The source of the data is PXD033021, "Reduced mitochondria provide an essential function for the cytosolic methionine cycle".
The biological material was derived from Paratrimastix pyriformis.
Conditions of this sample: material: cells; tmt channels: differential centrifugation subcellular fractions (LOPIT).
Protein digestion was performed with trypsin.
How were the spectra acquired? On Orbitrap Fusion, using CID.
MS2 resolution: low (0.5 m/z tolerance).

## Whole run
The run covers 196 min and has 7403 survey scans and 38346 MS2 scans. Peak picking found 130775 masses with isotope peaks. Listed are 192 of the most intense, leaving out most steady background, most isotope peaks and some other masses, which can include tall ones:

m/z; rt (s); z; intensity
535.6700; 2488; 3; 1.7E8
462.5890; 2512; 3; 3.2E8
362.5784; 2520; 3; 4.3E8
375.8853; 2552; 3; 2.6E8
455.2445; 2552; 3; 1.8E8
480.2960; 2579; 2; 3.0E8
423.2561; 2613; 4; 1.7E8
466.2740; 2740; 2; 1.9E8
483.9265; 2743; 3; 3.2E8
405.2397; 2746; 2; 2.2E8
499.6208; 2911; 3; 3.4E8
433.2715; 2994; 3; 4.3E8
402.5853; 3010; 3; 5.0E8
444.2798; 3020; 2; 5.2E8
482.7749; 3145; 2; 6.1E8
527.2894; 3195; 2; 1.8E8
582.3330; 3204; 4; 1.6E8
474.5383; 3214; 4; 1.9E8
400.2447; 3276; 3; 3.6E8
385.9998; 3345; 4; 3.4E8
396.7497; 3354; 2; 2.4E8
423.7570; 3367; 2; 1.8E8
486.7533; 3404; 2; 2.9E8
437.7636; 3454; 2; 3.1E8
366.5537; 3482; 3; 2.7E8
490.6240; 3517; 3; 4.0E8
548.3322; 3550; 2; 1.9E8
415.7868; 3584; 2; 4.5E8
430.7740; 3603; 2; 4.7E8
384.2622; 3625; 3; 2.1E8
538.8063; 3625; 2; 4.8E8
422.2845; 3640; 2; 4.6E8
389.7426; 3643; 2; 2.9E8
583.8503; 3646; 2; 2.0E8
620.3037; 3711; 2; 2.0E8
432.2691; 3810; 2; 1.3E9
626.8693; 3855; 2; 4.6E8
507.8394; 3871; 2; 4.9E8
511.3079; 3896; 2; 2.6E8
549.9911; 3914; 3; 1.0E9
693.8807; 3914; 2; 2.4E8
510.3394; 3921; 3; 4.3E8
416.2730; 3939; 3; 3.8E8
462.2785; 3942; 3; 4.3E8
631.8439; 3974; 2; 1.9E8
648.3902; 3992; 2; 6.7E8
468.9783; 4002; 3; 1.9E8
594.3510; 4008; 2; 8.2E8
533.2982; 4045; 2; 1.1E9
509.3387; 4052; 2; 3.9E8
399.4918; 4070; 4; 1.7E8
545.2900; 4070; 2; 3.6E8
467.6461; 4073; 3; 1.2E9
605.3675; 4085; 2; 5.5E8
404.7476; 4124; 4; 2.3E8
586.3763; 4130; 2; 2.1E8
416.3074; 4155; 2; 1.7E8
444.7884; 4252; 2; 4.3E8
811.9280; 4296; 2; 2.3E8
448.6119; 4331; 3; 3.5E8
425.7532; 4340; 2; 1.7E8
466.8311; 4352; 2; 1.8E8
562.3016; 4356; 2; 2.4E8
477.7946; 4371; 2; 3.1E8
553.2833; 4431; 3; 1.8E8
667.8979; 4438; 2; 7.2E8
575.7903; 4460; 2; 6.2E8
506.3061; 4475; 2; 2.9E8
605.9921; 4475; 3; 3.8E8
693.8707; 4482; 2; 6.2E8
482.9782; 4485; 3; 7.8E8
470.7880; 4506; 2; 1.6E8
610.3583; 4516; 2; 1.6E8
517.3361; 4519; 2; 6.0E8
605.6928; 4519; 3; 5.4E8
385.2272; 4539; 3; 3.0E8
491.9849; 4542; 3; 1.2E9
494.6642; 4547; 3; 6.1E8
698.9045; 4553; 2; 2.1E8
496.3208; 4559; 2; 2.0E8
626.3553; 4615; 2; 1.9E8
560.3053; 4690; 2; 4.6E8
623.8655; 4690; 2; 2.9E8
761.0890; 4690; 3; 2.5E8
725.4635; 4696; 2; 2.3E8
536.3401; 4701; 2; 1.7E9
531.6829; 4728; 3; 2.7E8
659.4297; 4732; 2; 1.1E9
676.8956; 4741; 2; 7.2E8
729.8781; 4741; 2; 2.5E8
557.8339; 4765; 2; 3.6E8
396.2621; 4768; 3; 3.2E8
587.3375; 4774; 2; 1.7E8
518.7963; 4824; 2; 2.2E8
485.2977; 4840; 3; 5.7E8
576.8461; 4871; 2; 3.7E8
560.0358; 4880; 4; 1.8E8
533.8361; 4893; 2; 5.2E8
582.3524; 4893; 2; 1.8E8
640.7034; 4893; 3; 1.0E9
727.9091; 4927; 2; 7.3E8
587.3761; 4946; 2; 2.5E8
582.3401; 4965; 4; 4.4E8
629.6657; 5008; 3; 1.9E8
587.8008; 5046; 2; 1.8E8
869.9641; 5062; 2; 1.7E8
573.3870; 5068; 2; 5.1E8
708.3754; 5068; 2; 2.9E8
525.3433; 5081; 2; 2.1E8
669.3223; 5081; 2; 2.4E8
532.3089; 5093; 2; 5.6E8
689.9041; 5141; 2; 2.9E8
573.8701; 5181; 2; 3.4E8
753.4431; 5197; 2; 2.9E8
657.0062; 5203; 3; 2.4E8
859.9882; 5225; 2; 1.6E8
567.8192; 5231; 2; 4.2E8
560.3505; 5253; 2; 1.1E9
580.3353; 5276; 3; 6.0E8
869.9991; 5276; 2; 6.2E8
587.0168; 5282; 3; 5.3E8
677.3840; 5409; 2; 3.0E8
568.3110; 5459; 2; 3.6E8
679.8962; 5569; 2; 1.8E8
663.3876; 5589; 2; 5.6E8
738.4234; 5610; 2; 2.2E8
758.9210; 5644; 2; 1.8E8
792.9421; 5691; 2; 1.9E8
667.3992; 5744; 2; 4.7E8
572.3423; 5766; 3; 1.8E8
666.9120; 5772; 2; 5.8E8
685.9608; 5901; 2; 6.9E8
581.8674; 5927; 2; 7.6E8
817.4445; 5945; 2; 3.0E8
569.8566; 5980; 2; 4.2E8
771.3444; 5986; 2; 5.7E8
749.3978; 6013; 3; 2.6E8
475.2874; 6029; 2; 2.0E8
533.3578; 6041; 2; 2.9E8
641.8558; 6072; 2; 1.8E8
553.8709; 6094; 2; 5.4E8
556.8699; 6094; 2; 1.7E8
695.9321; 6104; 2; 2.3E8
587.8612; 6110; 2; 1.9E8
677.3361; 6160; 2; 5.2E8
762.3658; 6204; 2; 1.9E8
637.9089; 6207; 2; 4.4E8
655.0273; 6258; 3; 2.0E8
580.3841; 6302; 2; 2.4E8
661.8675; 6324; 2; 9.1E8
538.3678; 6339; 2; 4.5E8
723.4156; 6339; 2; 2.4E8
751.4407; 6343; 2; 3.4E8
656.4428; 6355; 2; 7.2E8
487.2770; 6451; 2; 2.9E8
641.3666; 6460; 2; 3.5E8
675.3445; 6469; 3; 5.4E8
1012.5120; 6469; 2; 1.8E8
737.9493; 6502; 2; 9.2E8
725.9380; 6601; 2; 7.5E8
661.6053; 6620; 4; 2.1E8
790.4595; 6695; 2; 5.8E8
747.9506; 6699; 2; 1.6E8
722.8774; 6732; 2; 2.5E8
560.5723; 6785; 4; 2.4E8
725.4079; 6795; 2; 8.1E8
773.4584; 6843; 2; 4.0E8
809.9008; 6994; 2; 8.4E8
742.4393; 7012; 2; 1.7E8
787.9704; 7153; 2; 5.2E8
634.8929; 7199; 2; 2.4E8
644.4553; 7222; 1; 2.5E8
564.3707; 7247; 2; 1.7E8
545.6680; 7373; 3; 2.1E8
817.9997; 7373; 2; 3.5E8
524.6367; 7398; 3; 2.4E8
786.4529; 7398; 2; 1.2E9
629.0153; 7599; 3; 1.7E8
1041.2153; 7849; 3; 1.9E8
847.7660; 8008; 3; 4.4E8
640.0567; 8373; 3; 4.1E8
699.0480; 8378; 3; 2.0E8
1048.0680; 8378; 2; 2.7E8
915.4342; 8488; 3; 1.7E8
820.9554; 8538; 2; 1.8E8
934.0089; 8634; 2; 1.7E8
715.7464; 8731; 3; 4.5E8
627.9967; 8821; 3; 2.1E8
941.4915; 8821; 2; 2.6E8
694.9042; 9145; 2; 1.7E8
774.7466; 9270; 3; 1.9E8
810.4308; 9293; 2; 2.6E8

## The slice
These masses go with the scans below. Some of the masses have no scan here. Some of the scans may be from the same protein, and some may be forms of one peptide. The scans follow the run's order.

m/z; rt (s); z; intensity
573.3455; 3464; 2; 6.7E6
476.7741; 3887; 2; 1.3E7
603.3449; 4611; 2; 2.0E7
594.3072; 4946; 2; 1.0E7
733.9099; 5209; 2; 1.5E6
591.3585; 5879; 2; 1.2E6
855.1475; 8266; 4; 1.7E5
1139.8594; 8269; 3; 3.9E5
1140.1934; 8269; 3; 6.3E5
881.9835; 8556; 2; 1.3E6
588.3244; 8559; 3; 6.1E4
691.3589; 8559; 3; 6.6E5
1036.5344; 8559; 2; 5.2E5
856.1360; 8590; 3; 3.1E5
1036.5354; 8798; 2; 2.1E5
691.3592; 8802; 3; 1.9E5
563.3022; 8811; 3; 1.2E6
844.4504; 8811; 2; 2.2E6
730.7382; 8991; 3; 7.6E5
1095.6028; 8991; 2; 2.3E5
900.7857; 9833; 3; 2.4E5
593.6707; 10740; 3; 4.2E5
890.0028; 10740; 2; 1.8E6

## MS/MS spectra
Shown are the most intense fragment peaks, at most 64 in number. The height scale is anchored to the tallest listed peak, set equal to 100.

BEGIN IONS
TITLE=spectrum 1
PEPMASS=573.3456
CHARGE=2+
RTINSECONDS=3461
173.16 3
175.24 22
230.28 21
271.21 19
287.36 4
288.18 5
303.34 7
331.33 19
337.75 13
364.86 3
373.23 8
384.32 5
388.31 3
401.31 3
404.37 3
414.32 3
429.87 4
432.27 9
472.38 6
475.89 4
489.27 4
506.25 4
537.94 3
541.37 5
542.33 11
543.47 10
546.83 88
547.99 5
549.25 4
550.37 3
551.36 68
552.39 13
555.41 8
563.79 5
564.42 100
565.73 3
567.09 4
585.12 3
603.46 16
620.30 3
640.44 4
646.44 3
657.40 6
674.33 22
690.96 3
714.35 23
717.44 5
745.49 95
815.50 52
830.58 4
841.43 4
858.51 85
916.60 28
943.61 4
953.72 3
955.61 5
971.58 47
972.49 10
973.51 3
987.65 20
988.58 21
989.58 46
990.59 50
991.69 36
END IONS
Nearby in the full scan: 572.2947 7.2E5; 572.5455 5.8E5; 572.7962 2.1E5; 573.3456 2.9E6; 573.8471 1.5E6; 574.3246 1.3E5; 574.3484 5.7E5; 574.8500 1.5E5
Hits: {"[TMT6plex]-TTGNAAILR": 0.99}
Protein: leucine--tRNA ligase (PAPYR_1880, A0ABQ8URH5)
Fragment annotation:
y1+: 175.24
y2+: 288.18
y3+: 401.31
y4+: 472.38
y7+: 714.35
y8+: 815.50
b1+: 331.33
b2+: 432.27
b3+: 489.27
b4+: 603.46
b5+: 674.33
b6+: 745.49
b7+: 858.51
b8+: 971.58
y2-NH3+: 271.21
y3-NH3+: 384.32
y6-NH3+: 640.44
b2-H2O+: 414.32
b7-NH3+: 841.43
b8-H2O+: 953.72
a1+: 303.34
a2+: 404.37
a5+: 646.44
a6+: 717.44
a7+: 830.58
a8+: 943.61
precursor-H2O++: 564.42
b8+ isotope: 972.49

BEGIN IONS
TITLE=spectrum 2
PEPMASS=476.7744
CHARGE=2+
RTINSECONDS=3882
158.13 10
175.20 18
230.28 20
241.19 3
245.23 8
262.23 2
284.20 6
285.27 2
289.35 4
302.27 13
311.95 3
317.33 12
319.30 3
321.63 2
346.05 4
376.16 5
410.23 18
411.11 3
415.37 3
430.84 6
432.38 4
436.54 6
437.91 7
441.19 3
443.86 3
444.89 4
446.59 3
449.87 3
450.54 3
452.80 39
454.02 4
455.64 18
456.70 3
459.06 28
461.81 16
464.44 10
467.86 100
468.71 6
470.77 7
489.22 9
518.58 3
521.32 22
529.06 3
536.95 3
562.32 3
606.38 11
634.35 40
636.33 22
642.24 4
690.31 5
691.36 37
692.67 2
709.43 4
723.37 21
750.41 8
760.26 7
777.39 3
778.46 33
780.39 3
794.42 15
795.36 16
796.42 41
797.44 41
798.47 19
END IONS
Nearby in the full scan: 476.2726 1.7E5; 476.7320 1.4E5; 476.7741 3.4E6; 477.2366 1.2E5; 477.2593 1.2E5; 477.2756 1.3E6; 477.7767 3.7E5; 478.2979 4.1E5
Hits: {"[TMT6plex]-SFGLGSR": 0.99}
Protein: leucine--tRNA ligase (PAPYR_1880, A0ABQ8URH5)
Fragment annotation:
y1+: 175.20
y2+: 262.23
y3+: 319.30
y4+: 432.38
y5+: 489.22
y6+: 636.33
b1+: 317.33
b2+: 464.44
b3+: 521.32
b4+: 634.35
b5+: 691.36
b6+: 778.46
y1-NH3+: 158.13
y3-NH3+: 302.27
a1+: 289.35
a4+: 606.38
a6+: 750.41
precursor-H2O++: 467.86

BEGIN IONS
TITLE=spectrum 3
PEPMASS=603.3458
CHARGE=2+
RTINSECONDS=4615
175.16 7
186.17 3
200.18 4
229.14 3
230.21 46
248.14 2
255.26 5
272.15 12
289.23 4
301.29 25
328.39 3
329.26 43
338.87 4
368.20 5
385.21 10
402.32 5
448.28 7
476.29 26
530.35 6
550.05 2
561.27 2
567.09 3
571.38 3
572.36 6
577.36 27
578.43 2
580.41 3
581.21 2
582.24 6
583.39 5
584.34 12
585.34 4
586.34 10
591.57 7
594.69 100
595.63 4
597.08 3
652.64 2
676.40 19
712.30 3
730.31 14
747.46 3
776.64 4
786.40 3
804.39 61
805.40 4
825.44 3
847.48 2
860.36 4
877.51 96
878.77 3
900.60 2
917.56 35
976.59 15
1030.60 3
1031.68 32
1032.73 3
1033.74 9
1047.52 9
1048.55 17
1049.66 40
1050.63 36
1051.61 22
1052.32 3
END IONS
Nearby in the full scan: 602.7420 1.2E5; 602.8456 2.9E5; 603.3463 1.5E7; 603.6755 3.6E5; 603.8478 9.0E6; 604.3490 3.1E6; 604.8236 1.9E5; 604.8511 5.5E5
Hits: {"[TMT6plex]-VFEAQINR": 0.98}
Protein: leucine--tRNA ligase (PAPYR_1880, A0ABQ8URH5)
Fragment annotation:
y1+: 175.16
y2+: 289.23
y3+: 402.32
y4+: 530.35
y6+: 730.31
y7+: 877.51
b1+: 329.26
b2+: 476.29
b4+: 676.40
b5+: 804.39
b6+: 917.56
b7+: 1031.68
y2-NH3+: 272.15
y3-NH3+: 385.21
y5-NH3+: 584.34
y6-H2O+: 712.30
y7-NH3+: 860.36
b5-H2O+: 786.40
b6-NH3+: 900.60
a1+: 301.29
a2+: 448.28
a3+: 577.36
precursor-H2O++: 594.69
y5-NH3+ isotope: 585.34
b5+ isotope: 805.40
b7+ isotope: 1032.73

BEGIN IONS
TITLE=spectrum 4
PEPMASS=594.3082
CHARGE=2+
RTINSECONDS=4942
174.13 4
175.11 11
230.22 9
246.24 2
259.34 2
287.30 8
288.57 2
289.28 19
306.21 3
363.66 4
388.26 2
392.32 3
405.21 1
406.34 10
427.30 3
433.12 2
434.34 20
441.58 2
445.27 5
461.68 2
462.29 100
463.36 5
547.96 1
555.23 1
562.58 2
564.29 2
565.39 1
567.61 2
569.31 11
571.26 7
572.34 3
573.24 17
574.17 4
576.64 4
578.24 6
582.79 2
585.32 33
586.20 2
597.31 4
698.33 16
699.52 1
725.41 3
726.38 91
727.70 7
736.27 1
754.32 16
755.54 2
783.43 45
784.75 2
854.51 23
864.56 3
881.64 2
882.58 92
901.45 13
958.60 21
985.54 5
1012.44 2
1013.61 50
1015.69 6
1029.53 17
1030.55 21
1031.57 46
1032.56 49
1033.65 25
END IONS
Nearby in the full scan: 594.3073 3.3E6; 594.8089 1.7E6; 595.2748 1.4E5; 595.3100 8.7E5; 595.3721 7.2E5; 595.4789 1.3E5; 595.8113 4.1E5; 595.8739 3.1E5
Hits: {"[TMT6plex]-GFYEGVMR": 0.99}
Protein: leucine--tRNA ligase (PAPYR_1880, A0ABQ8URH5)
Fragment annotation:
y1+: 175.11
y2+: 306.21
y4+: 462.29
y6+: 754.32
y7+: 901.45
b1+: 287.30
b2+: 434.34
b3+: 597.31
b4+: 726.38
b5+: 783.43
b6+: 882.58
b7+: 1013.61
y3-NH3+: 388.26
y4-NH3+: 445.27
y5-H2O+: 573.24
b6-H2O+: 864.56
a1+: 259.34
a2+: 406.34
a3+: 569.31
a6+: 854.51
a7+: 985.54
precursor-H2O++: 585.32
y4+ isotope: 463.36
y5-H2O+ isotope: 574.17

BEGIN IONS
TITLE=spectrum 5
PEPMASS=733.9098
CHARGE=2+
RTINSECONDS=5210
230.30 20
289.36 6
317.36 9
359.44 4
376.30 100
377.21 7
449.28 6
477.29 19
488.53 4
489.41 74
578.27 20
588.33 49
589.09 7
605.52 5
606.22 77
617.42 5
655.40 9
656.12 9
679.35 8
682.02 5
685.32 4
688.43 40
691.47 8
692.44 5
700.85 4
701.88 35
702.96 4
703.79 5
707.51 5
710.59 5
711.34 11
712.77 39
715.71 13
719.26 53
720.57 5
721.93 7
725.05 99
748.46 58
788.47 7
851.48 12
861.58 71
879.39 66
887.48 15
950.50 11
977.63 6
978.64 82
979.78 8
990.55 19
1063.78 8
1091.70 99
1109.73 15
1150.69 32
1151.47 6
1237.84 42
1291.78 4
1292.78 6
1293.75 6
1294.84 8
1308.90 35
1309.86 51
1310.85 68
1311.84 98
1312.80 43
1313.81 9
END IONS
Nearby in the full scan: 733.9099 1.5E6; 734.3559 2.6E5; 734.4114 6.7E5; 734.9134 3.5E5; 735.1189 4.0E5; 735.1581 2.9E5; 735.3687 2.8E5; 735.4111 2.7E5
Hits: {"[TMT6plex]-SC[Carbamidomethyl]ELC[Carbamidomethyl]VIK[TMT6plex]": 0.99}
Protein: non-specific serine/threonine protein kinase (PAPYR_4333, A0ABQ8UPF8)
Fragment annotation:
y1+: 376.30
y2+: 489.41
y4+: 748.46
y5+: 861.58
y6+: 990.55
y7+: 1150.69
b1+: 317.36
b2+: 477.29
b3+: 606.22
b4+: 719.26
b5+: 879.39
b7+: 1091.70
a1+: 289.36
a2+: 449.28
a3+: 578.27
a4+: 691.47
a5+: 851.48
a6+: 950.50
b3-H2O+ or y3+: 588.33
precursor-H2O++: 725.05
y1+ isotope: 377.21

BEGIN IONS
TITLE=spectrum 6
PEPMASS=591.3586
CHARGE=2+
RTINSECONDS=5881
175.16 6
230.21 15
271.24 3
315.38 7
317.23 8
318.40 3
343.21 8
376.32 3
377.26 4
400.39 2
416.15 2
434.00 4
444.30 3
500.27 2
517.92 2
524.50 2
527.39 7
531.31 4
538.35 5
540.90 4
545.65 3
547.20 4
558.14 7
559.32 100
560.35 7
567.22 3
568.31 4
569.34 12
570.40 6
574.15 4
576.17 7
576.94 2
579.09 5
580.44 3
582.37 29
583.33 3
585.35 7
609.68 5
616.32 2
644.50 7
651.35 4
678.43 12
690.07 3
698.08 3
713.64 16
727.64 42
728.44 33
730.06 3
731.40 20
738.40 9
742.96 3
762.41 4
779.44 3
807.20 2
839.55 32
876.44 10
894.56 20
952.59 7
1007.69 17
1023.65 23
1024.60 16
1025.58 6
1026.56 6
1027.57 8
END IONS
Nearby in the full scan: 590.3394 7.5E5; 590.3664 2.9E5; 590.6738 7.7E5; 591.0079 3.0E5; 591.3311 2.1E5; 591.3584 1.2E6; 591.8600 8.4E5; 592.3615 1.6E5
Hits: {"[TMT6plex]-ITSLSYLR": 0.95}
Protein: Uncharacterized protein (PAPYR_10339, A0ABQ8UDB9)
Fragment annotation:
y1+: 175.16
y4+: 538.35
y5+: 651.35
y6+: 738.40
y7+: 839.55
b1+: 343.21
b2+: 444.30
b3+: 531.31
b4+: 644.50
b5+: 731.40
b6+: 894.56
b7+: 1007.69
y2-NH3+: 271.24
b5-H2O+: 713.64
b6-H2O+: 876.44
a1+: 315.38
precursor-H2O++: 582.37

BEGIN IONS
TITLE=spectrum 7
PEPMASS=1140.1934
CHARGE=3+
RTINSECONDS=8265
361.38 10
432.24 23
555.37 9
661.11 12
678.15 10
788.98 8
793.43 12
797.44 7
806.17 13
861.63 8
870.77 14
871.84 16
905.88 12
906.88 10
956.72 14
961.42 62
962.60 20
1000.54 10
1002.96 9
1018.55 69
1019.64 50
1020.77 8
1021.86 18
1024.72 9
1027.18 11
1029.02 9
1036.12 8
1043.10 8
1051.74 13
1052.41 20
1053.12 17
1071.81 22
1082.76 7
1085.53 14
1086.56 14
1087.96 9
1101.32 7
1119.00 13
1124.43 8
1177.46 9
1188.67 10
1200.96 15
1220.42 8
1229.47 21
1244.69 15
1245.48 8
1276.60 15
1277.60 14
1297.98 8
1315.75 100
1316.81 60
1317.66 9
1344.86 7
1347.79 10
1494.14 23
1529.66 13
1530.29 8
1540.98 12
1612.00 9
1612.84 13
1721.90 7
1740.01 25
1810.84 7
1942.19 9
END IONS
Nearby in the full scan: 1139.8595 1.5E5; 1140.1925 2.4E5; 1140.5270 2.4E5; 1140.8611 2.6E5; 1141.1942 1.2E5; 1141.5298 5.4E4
Hits: {"[TMT6plex]-VLLDDDNDDAPQAGAAMEAEEGPADFVAEGR picked at isotope +1": 0.98}
Protein: DNA-directed RNA polymerase III subunit RPC9 (PAPYR_94, A0ABQ8UXP9)
Fragment annotation:
y3+: 361.38
y4+: 432.24
y7+: 793.43
y9+: 961.42
y10+: 1018.55
y12+: 1276.60
y13+: 1347.79
y21++: 1052.41
y22++: 1087.96
b3+: 555.37
b9+: 1244.69
b10+: 1315.75
b12+: 1540.98
b13+: 1612.00
b15+: 1740.01
b15++: 870.77
b16+: 1810.84
b16++: 905.88
b17+: 1942.19
b18++: 1036.12
b19++: 1071.81
b21++: 1200.96
b22++: 1229.47
b27++: 1494.14
b28++: 1529.66
y10-H2O+: 1000.54
y21-H2O++: 1043.10
b15-H2O+: 1721.90
b15-H2O++: 861.63
b18-H2O++: 1027.18
y9+ isotope: 962.60
y10+ isotope: 1019.64
b10+ isotope: 1316.81

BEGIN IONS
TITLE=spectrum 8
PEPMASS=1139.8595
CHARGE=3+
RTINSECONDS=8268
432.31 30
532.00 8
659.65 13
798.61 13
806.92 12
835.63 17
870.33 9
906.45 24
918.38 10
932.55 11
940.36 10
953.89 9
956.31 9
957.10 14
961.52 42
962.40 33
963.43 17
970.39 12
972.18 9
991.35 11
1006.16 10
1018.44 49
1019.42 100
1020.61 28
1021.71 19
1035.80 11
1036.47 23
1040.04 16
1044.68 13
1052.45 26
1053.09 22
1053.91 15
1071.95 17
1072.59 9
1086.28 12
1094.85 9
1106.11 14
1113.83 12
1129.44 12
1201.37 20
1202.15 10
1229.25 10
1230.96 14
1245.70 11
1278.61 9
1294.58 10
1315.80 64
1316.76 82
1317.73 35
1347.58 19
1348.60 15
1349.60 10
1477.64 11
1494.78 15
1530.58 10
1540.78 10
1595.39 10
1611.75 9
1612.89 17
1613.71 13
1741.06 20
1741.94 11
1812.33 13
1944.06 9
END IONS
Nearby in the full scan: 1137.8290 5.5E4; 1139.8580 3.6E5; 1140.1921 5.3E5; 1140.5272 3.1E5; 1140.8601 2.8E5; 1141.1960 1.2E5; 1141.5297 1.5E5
Hits: {"[TMT6plex]-VLLDDDNDDAPQAGAAMEAEEGPADFVAEGR": 0.90}
Protein: DNA-directed RNA polymerase III subunit RPC9 (PAPYR_94, A0ABQ8UXP9)
Fragment annotation:
y4+: 432.31
y9+: 961.52
y10+: 1018.44
y13+: 1347.58
y21++: 1052.45
y26++: 1316.76
b10+: 1315.80
b12+: 1540.78
b13+: 1611.75
b15++: 870.33
b18++: 1036.47
b19++: 1071.95
b22++: 1229.25
b8+ or y11-H2O+: 1129.44
y13+ isotope: 1348.60

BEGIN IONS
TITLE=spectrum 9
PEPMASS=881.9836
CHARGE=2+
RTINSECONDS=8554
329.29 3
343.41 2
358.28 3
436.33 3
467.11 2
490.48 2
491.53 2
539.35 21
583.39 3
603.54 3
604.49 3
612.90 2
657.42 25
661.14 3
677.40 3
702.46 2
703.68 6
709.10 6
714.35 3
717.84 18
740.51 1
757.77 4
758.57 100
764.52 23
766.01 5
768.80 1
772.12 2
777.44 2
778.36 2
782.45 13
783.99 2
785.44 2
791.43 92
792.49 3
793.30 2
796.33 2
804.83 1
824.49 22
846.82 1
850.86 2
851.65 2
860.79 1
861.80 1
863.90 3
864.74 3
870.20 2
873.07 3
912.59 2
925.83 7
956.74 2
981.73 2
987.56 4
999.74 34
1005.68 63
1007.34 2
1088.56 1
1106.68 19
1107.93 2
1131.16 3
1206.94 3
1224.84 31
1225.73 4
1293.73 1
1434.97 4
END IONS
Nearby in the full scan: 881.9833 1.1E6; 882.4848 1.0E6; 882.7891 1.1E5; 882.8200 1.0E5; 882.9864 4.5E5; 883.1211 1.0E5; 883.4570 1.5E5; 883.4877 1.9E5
Hits: {"[TMT6plex]-LQSVTPGSPQPLFY": 0.99}
Protein: leucine--tRNA ligase (PAPYR_1880, A0ABQ8URH5)
Fragment annotation:
y2+: 329.29
y4+: 539.35
y6+: 764.52
y7+: 851.65
y9+: 1005.68
y10+: 1106.68
b1+: 343.41
b4+: 657.42
b5+: 758.57
b7+: 912.59
b8+: 999.74
b10+: 1224.84
b12+: 1434.97
y9-H2O+: 987.56
b8-H2O+: 981.73
precursor-H2O++: 873.07
b10+ isotope: 1225.73

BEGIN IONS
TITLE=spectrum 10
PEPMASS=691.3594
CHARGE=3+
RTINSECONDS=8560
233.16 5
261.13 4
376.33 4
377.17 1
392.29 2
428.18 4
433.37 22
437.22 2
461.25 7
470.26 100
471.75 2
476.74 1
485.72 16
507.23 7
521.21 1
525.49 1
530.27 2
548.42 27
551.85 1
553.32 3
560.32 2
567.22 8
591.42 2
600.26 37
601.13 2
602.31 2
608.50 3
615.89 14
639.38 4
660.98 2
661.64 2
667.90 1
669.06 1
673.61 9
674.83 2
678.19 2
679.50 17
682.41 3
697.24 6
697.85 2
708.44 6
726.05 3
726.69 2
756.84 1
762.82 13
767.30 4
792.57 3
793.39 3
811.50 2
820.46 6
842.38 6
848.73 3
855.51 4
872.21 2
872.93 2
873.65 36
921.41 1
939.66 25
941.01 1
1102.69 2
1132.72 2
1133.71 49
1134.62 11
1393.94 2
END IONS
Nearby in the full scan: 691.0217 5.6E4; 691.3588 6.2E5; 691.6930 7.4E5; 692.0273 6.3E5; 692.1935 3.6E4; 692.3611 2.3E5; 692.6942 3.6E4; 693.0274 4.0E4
Hits: {"[TMT6plex]-YFVSFPYPYMN[Deamidated]GK[TMT6plex]": 0.99}
Protein: leucine--tRNA ligase (PAPYR_1880, A0ABQ8URH5)
Fragment annotation:
y1+: 376.33
y2+: 433.37
y3+: 548.42
y4+: 679.50
y5+: 842.38
y6+: 939.66
y6++: 470.26
y7+: 1102.69
y8++: 600.26
y9++: 673.61
y11++: 767.30
b3+: 639.38
b4+: 726.69
b5+: 873.65
b6++: 485.72
b7+: 1133.71
b7++: 567.22
b8++: 615.89
b9+: 1393.94
b10++: 762.82
b11++: 820.46
b5-H2O+: 855.51
b7+ isotope: 1134.62

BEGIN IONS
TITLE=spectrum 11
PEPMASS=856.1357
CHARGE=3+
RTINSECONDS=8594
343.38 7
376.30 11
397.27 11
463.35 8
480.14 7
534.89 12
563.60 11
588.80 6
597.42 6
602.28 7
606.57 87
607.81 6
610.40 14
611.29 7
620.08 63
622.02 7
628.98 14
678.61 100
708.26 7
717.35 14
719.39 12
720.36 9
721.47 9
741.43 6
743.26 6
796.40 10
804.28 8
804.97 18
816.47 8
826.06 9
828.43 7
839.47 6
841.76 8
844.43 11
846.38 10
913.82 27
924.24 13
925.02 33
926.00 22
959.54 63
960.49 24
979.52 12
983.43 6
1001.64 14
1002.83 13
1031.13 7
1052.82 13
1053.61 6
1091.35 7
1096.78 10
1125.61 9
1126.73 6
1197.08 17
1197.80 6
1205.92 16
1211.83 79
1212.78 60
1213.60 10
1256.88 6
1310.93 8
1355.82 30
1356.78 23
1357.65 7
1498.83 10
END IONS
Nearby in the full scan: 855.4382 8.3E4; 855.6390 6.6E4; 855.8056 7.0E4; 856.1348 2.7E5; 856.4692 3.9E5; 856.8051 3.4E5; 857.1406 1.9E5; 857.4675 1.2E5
Hits: {"[TMT6plex]-VEDGSEIPSLVPIGQVDGGTLVR": 0.90}
Protein: Phosphatidylinositol 3 (PAPYR_8247, A0ABQ8UB30)
Fragment annotation:
y6+: 602.28
y8+: 816.47
y10+: 1001.64
y12+: 1211.83
y12++: 606.57
y13+: 1310.93
b6+: 846.38
b7+: 959.54
b10+: 1256.88
b10++: 628.98
b11+: 1355.82
b11++: 678.61
b22++: 1197.08
y12-H2O++: 597.42
b6-H2O+: 828.43
b9-H2O+: 1125.61
b19-H2O++: 1031.13
b5+ or y7+: 717.35
b7+ isotope: 960.49
b9-H2O+ isotope: 1126.73
y12+ isotope: 1212.78
b11+ isotope: 1356.78

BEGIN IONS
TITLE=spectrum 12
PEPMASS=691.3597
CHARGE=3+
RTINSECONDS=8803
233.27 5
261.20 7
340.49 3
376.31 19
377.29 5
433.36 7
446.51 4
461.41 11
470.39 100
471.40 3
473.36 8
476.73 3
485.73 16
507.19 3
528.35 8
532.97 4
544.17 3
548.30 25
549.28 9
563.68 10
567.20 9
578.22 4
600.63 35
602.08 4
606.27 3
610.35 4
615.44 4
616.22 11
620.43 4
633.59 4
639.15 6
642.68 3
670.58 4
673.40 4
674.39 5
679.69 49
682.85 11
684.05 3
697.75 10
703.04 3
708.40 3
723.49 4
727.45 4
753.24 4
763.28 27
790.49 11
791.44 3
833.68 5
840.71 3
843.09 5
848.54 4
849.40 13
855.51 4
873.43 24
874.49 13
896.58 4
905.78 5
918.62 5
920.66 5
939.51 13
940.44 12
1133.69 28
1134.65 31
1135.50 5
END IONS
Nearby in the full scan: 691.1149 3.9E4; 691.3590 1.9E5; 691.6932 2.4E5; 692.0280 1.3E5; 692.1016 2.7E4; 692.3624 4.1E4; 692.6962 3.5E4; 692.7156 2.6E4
Same precursor as scan 10, but 4 min later. Recurring here: scan 10's b10++, y1+, y2+, y3+, y4+, y6+, y6++ and y8++.
Hits: {"[TMT6plex]-YFVSFPYPYMN[Deamidated]GK[TMT6plex]": 0.98}
Protein: leucine--tRNA ligase (PAPYR_1880, A0ABQ8URH5)
Fragment annotation:
y1+: 376.31
y2+: 433.36
y3+: 548.30
y4+: 679.69
y6+: 939.51
y6++: 470.39
y8++: 600.63
b5+: 873.43
b6++: 485.73
b7+: 1133.69
b7++: 567.20
b8++: 616.22
b9++: 697.75
b10++: 763.28
b5-H2O+: 855.51
y1+ isotope: 377.29
y3+ isotope: 549.28
b5+ isotope: 874.49

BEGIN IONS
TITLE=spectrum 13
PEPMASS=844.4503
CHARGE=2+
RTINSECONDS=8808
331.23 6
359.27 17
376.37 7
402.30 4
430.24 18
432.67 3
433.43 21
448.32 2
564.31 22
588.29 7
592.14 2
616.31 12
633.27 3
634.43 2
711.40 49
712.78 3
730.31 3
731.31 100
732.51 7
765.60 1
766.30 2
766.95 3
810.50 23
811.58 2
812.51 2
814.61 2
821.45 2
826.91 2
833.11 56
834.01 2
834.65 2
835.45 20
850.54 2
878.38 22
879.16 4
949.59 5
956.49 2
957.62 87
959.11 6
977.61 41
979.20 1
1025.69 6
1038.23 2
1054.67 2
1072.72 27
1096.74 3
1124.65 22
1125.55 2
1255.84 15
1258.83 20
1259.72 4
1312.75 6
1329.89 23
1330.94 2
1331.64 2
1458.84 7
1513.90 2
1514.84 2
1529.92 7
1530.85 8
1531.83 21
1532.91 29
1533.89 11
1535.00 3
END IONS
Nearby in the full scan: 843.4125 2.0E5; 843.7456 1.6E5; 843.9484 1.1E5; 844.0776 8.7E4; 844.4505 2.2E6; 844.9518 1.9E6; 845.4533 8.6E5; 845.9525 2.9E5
Hits: {"[TMT6plex]-EAWDFVFMGK[TMT6plex]": 0.99}
Protein: leucine--tRNA ligase (PAPYR_1880, A0ABQ8URH5)
Fragment annotation:
y1+: 376.37
y2+: 433.43
y3+: 564.31
y4+: 711.40
y5+: 810.50
y6+: 957.62
y7+: 1072.72
y8+: 1258.83
y9+: 1329.89
b1+: 359.27
b2+: 430.24
b3+: 616.31
b4+: 731.31
b5+: 878.38
b6+: 977.61
b7+: 1124.65
b8+: 1255.84
y7-H2O+: 1054.67
a1+: 331.23
a2+: 402.30
a3+: 588.29
a6+: 949.59
precursor-H2O++: 835.45
y5+ isotope: 811.58
b7+ isotope: 1125.55
y8+ isotope: 1259.72
y9+ isotope: 1330.94

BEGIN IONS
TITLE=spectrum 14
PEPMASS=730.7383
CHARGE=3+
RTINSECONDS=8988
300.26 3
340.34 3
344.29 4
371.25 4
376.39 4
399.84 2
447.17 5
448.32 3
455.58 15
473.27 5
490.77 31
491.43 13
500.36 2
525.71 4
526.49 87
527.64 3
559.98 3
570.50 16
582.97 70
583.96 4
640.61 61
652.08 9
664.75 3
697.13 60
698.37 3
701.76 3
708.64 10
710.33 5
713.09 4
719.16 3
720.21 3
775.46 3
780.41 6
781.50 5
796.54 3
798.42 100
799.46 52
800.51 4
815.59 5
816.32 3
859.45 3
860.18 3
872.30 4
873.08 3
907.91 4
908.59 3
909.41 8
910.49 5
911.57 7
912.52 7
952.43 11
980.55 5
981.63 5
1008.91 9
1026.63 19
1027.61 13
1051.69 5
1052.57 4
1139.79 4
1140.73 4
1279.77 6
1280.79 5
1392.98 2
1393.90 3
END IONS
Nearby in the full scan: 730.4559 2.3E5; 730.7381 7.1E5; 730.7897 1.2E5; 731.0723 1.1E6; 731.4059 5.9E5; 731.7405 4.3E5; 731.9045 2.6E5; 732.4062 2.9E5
Hits: {"[TMT6plex]-NPEPLEAALDLPDLNAIR": 0.99}
Protein: G2/mitotic-specific cyclin-B (PAPYR_103, A0ABQ8UVI8)
Fragment annotation:
y4+: 473.27
y7+: 798.42
y7++: 399.84
y8+: 911.57
y9+: 1026.63
y10+: 1139.79
b1+: 344.29
b6+: 909.41
b7+: 980.55
b7++: 490.77
b8+: 1051.69
b8++: 526.49
b9++: 582.97
b10+: 1279.77
b10++: 640.61
b11++: 697.13
b14++: 859.45
b17++: 1008.91
y10++ or b3+: 570.50
b16++ or a7+: 952.43
y7+ isotope: 799.46
b6+ isotope: 910.49
y9+ isotope: 1027.61
b8+ isotope: 1052.57
y10+ isotope: 1140.73
b10+ isotope: 1280.79

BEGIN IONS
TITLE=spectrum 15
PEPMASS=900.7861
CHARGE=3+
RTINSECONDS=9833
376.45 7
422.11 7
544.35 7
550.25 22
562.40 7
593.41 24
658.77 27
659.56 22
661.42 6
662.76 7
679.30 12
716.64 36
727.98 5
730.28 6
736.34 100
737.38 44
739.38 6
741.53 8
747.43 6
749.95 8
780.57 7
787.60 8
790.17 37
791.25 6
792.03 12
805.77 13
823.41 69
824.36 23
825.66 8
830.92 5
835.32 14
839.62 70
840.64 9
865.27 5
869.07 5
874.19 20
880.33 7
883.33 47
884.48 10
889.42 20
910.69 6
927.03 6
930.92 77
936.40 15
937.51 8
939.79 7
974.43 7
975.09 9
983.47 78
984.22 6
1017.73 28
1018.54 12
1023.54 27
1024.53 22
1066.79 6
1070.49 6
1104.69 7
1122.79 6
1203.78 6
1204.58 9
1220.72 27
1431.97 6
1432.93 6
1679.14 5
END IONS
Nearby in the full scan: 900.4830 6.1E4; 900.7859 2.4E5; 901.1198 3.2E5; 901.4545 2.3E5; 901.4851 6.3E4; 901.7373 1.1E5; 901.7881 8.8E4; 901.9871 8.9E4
Hits: {"[TMT6plex]-FEETPAISVLDFVSISGEQC[Carbamidomethyl]SR": 0.99}
Protein: G2/mitotic-specific cyclin-B (PAPYR_103, A0ABQ8UVI8)
Fragment annotation:
y3+: 422.11
y4+: 550.25
y5+: 679.30
y6+: 736.34
y7+: 823.41
y8+: 936.40
y9+: 1023.54
b8+: 1104.69
b9+: 1203.78
b11+: 1431.97
b11++: 716.64
b12++: 790.17
b13++: 839.62
b14++: 883.33
b15++: 939.79
y5-H2O+: 661.42
b14-H2O++: 874.19
y18++ or b16++: 983.47
y6+ isotope: 737.38
y7+ isotope: 824.36
y8+ isotope: 937.51

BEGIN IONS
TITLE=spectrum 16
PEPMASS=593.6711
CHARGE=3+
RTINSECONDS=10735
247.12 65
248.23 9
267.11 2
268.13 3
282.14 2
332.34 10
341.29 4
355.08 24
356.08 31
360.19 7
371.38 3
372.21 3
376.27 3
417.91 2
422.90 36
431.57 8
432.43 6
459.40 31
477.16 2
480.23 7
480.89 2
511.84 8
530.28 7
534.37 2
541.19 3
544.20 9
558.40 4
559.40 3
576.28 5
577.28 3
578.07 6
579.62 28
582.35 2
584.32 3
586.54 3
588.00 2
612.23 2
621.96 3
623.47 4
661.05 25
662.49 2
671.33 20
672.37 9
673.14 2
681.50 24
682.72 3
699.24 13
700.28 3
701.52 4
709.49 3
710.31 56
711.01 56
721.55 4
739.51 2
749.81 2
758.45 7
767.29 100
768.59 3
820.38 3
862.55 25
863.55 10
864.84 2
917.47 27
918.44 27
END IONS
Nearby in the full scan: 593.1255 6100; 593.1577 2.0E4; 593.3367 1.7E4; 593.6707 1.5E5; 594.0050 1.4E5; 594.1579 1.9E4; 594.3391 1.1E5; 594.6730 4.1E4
Hits: {"[TMT6plex]-APLTSYPVVYVLPM": 0.99}
Protein: leucine--tRNA ligase (PAPYR_1880, A0ABQ8URH5)
Fragment annotation:
y2+: 247.12
y3+: 360.19
y4+: 459.40
y6+: 721.55
y7+: 820.38
y8+: 917.47
b5+: 699.24
b6+: 862.55
b9++: 579.62
b10++: 661.05
b11++: 710.31
b12++: 767.29
b5-H2O+: 681.50
b5+ isotope: 700.28
b6+ isotope: 863.55

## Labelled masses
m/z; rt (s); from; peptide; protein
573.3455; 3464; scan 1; [TMT6plex]-TTGNAAILR; leucine--tRNA ligase (A0ABQ8URH5)
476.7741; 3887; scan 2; [TMT6plex]-SFGLGSR; leucine--tRNA ligase (A0ABQ8URH5)
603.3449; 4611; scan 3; [TMT6plex]-VFEAQINR; leucine--tRNA ligase (A0ABQ8URH5)
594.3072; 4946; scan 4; [TMT6plex]-GFYEGVMR; leucine--tRNA ligase (A0ABQ8URH5)
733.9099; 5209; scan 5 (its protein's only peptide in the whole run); [TMT6plex]-SC[Carbamidomethyl]ELC[Carbamidomethyl]VIK[TMT6plex]; non-specific serine/threonine protein kinase (A0ABQ8UPF8) (rests on one peptide)
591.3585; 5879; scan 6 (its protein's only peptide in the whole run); [TMT6plex]-ITSLSYLR; Uncharacterized protein (A0ABQ8UDB9) (rests on one peptide)
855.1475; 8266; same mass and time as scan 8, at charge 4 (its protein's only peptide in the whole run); [TMT6plex]-VLLDDDNDDAPQAGAAMEAEEGPADFVAEGR; DNA-directed RNA polymerase III subunit RPC9 (A0ABQ8UXP9) (rests on one peptide)
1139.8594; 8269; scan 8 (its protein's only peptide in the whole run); [TMT6plex]-VLLDDDNDDAPQAGAAMEAEEGPADFVAEGR; DNA-directed RNA polymerase III subunit RPC9 (A0ABQ8UXP9) (rests on one peptide)
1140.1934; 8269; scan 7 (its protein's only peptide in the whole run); [TMT6plex]-VLLDDDNDDAPQAGAAMEAEEGPADFVAEGR picked at isotope +1; DNA-directed RNA polymerase III subunit RPC9 (A0ABQ8UXP9) (rests on one peptide)
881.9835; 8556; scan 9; [TMT6plex]-LQSVTPGSPQPLFY; leucine--tRNA ligase (A0ABQ8URH5)
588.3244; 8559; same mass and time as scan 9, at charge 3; [TMT6plex]-LQSVTPGSPQPLFY; leucine--tRNA ligase (A0ABQ8URH5)
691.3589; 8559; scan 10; [TMT6plex]-YFVSFPYPYMN[Deamidated]GK[TMT6plex]; leucine--tRNA ligase (A0ABQ8URH5)
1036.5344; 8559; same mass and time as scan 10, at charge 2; [TMT6plex]-YFVSFPYPYMN[Deamidated]GK[TMT6plex]; leucine--tRNA ligase (A0ABQ8URH5)
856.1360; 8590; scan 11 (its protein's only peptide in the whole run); [TMT6plex]-VEDGSEIPSLVPIGQVDGGTLVR; Phosphatidylinositol 3 (A0ABQ8UB30) (rests on one peptide)
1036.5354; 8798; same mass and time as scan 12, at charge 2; [TMT6plex]-YFVSFPYPYMN[Deamidated]GK[TMT6plex]; leucine--tRNA ligase (A0ABQ8URH5)
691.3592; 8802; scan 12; [TMT6plex]-YFVSFPYPYMN[Deamidated]GK[TMT6plex]; leucine--tRNA ligase (A0ABQ8URH5)
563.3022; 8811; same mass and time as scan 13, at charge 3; [TMT6plex]-EAWDFVFMGK[TMT6plex]; leucine--tRNA ligase (A0ABQ8URH5)
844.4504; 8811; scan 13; [TMT6plex]-EAWDFVFMGK[TMT6plex]; leucine--tRNA ligase (A0ABQ8URH5)
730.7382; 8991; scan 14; [TMT6plex]-NPEPLEAALDLPDLNAIR; G2/mitotic-specific cyclin-B (A0ABQ8UVI8)
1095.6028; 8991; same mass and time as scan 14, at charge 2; [TMT6plex]-NPEPLEAALDLPDLNAIR; G2/mitotic-specific cyclin-B (A0ABQ8UVI8)
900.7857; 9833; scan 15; [TMT6plex]-FEETPAISVLDFVSISGEQC[Carbamidomethyl]SR; G2/mitotic-specific cyclin-B (A0ABQ8UVI8)
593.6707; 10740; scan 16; [TMT6plex]-APLTSYPVVYVLPM; leucine--tRNA ligase (A0ABQ8URH5)
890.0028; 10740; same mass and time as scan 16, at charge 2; [TMT6plex]-APLTSYPVVYVLPM; leucine--tRNA ligase (A0ABQ8URH5)

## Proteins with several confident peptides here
- Scans 1, 2, 3, 4, 9, 10, 12, 13 and 16: 8 peptides of leucine--tRNA ligase (PAPYR_1880, A0ABQ8URH5). These scans cover residues 53-65, 398-411, 505-512, 610-616, 668-677, 792-800, 866-873 and 1139-1152 of its 1165 residues.
- Scans 14 and 15: 2 peptides of G2/mitotic-specific cyclin-B (PAPYR_103, A0ABQ8UVI8). These scans cover residues 280-301 and 459-476 of its 663 residues.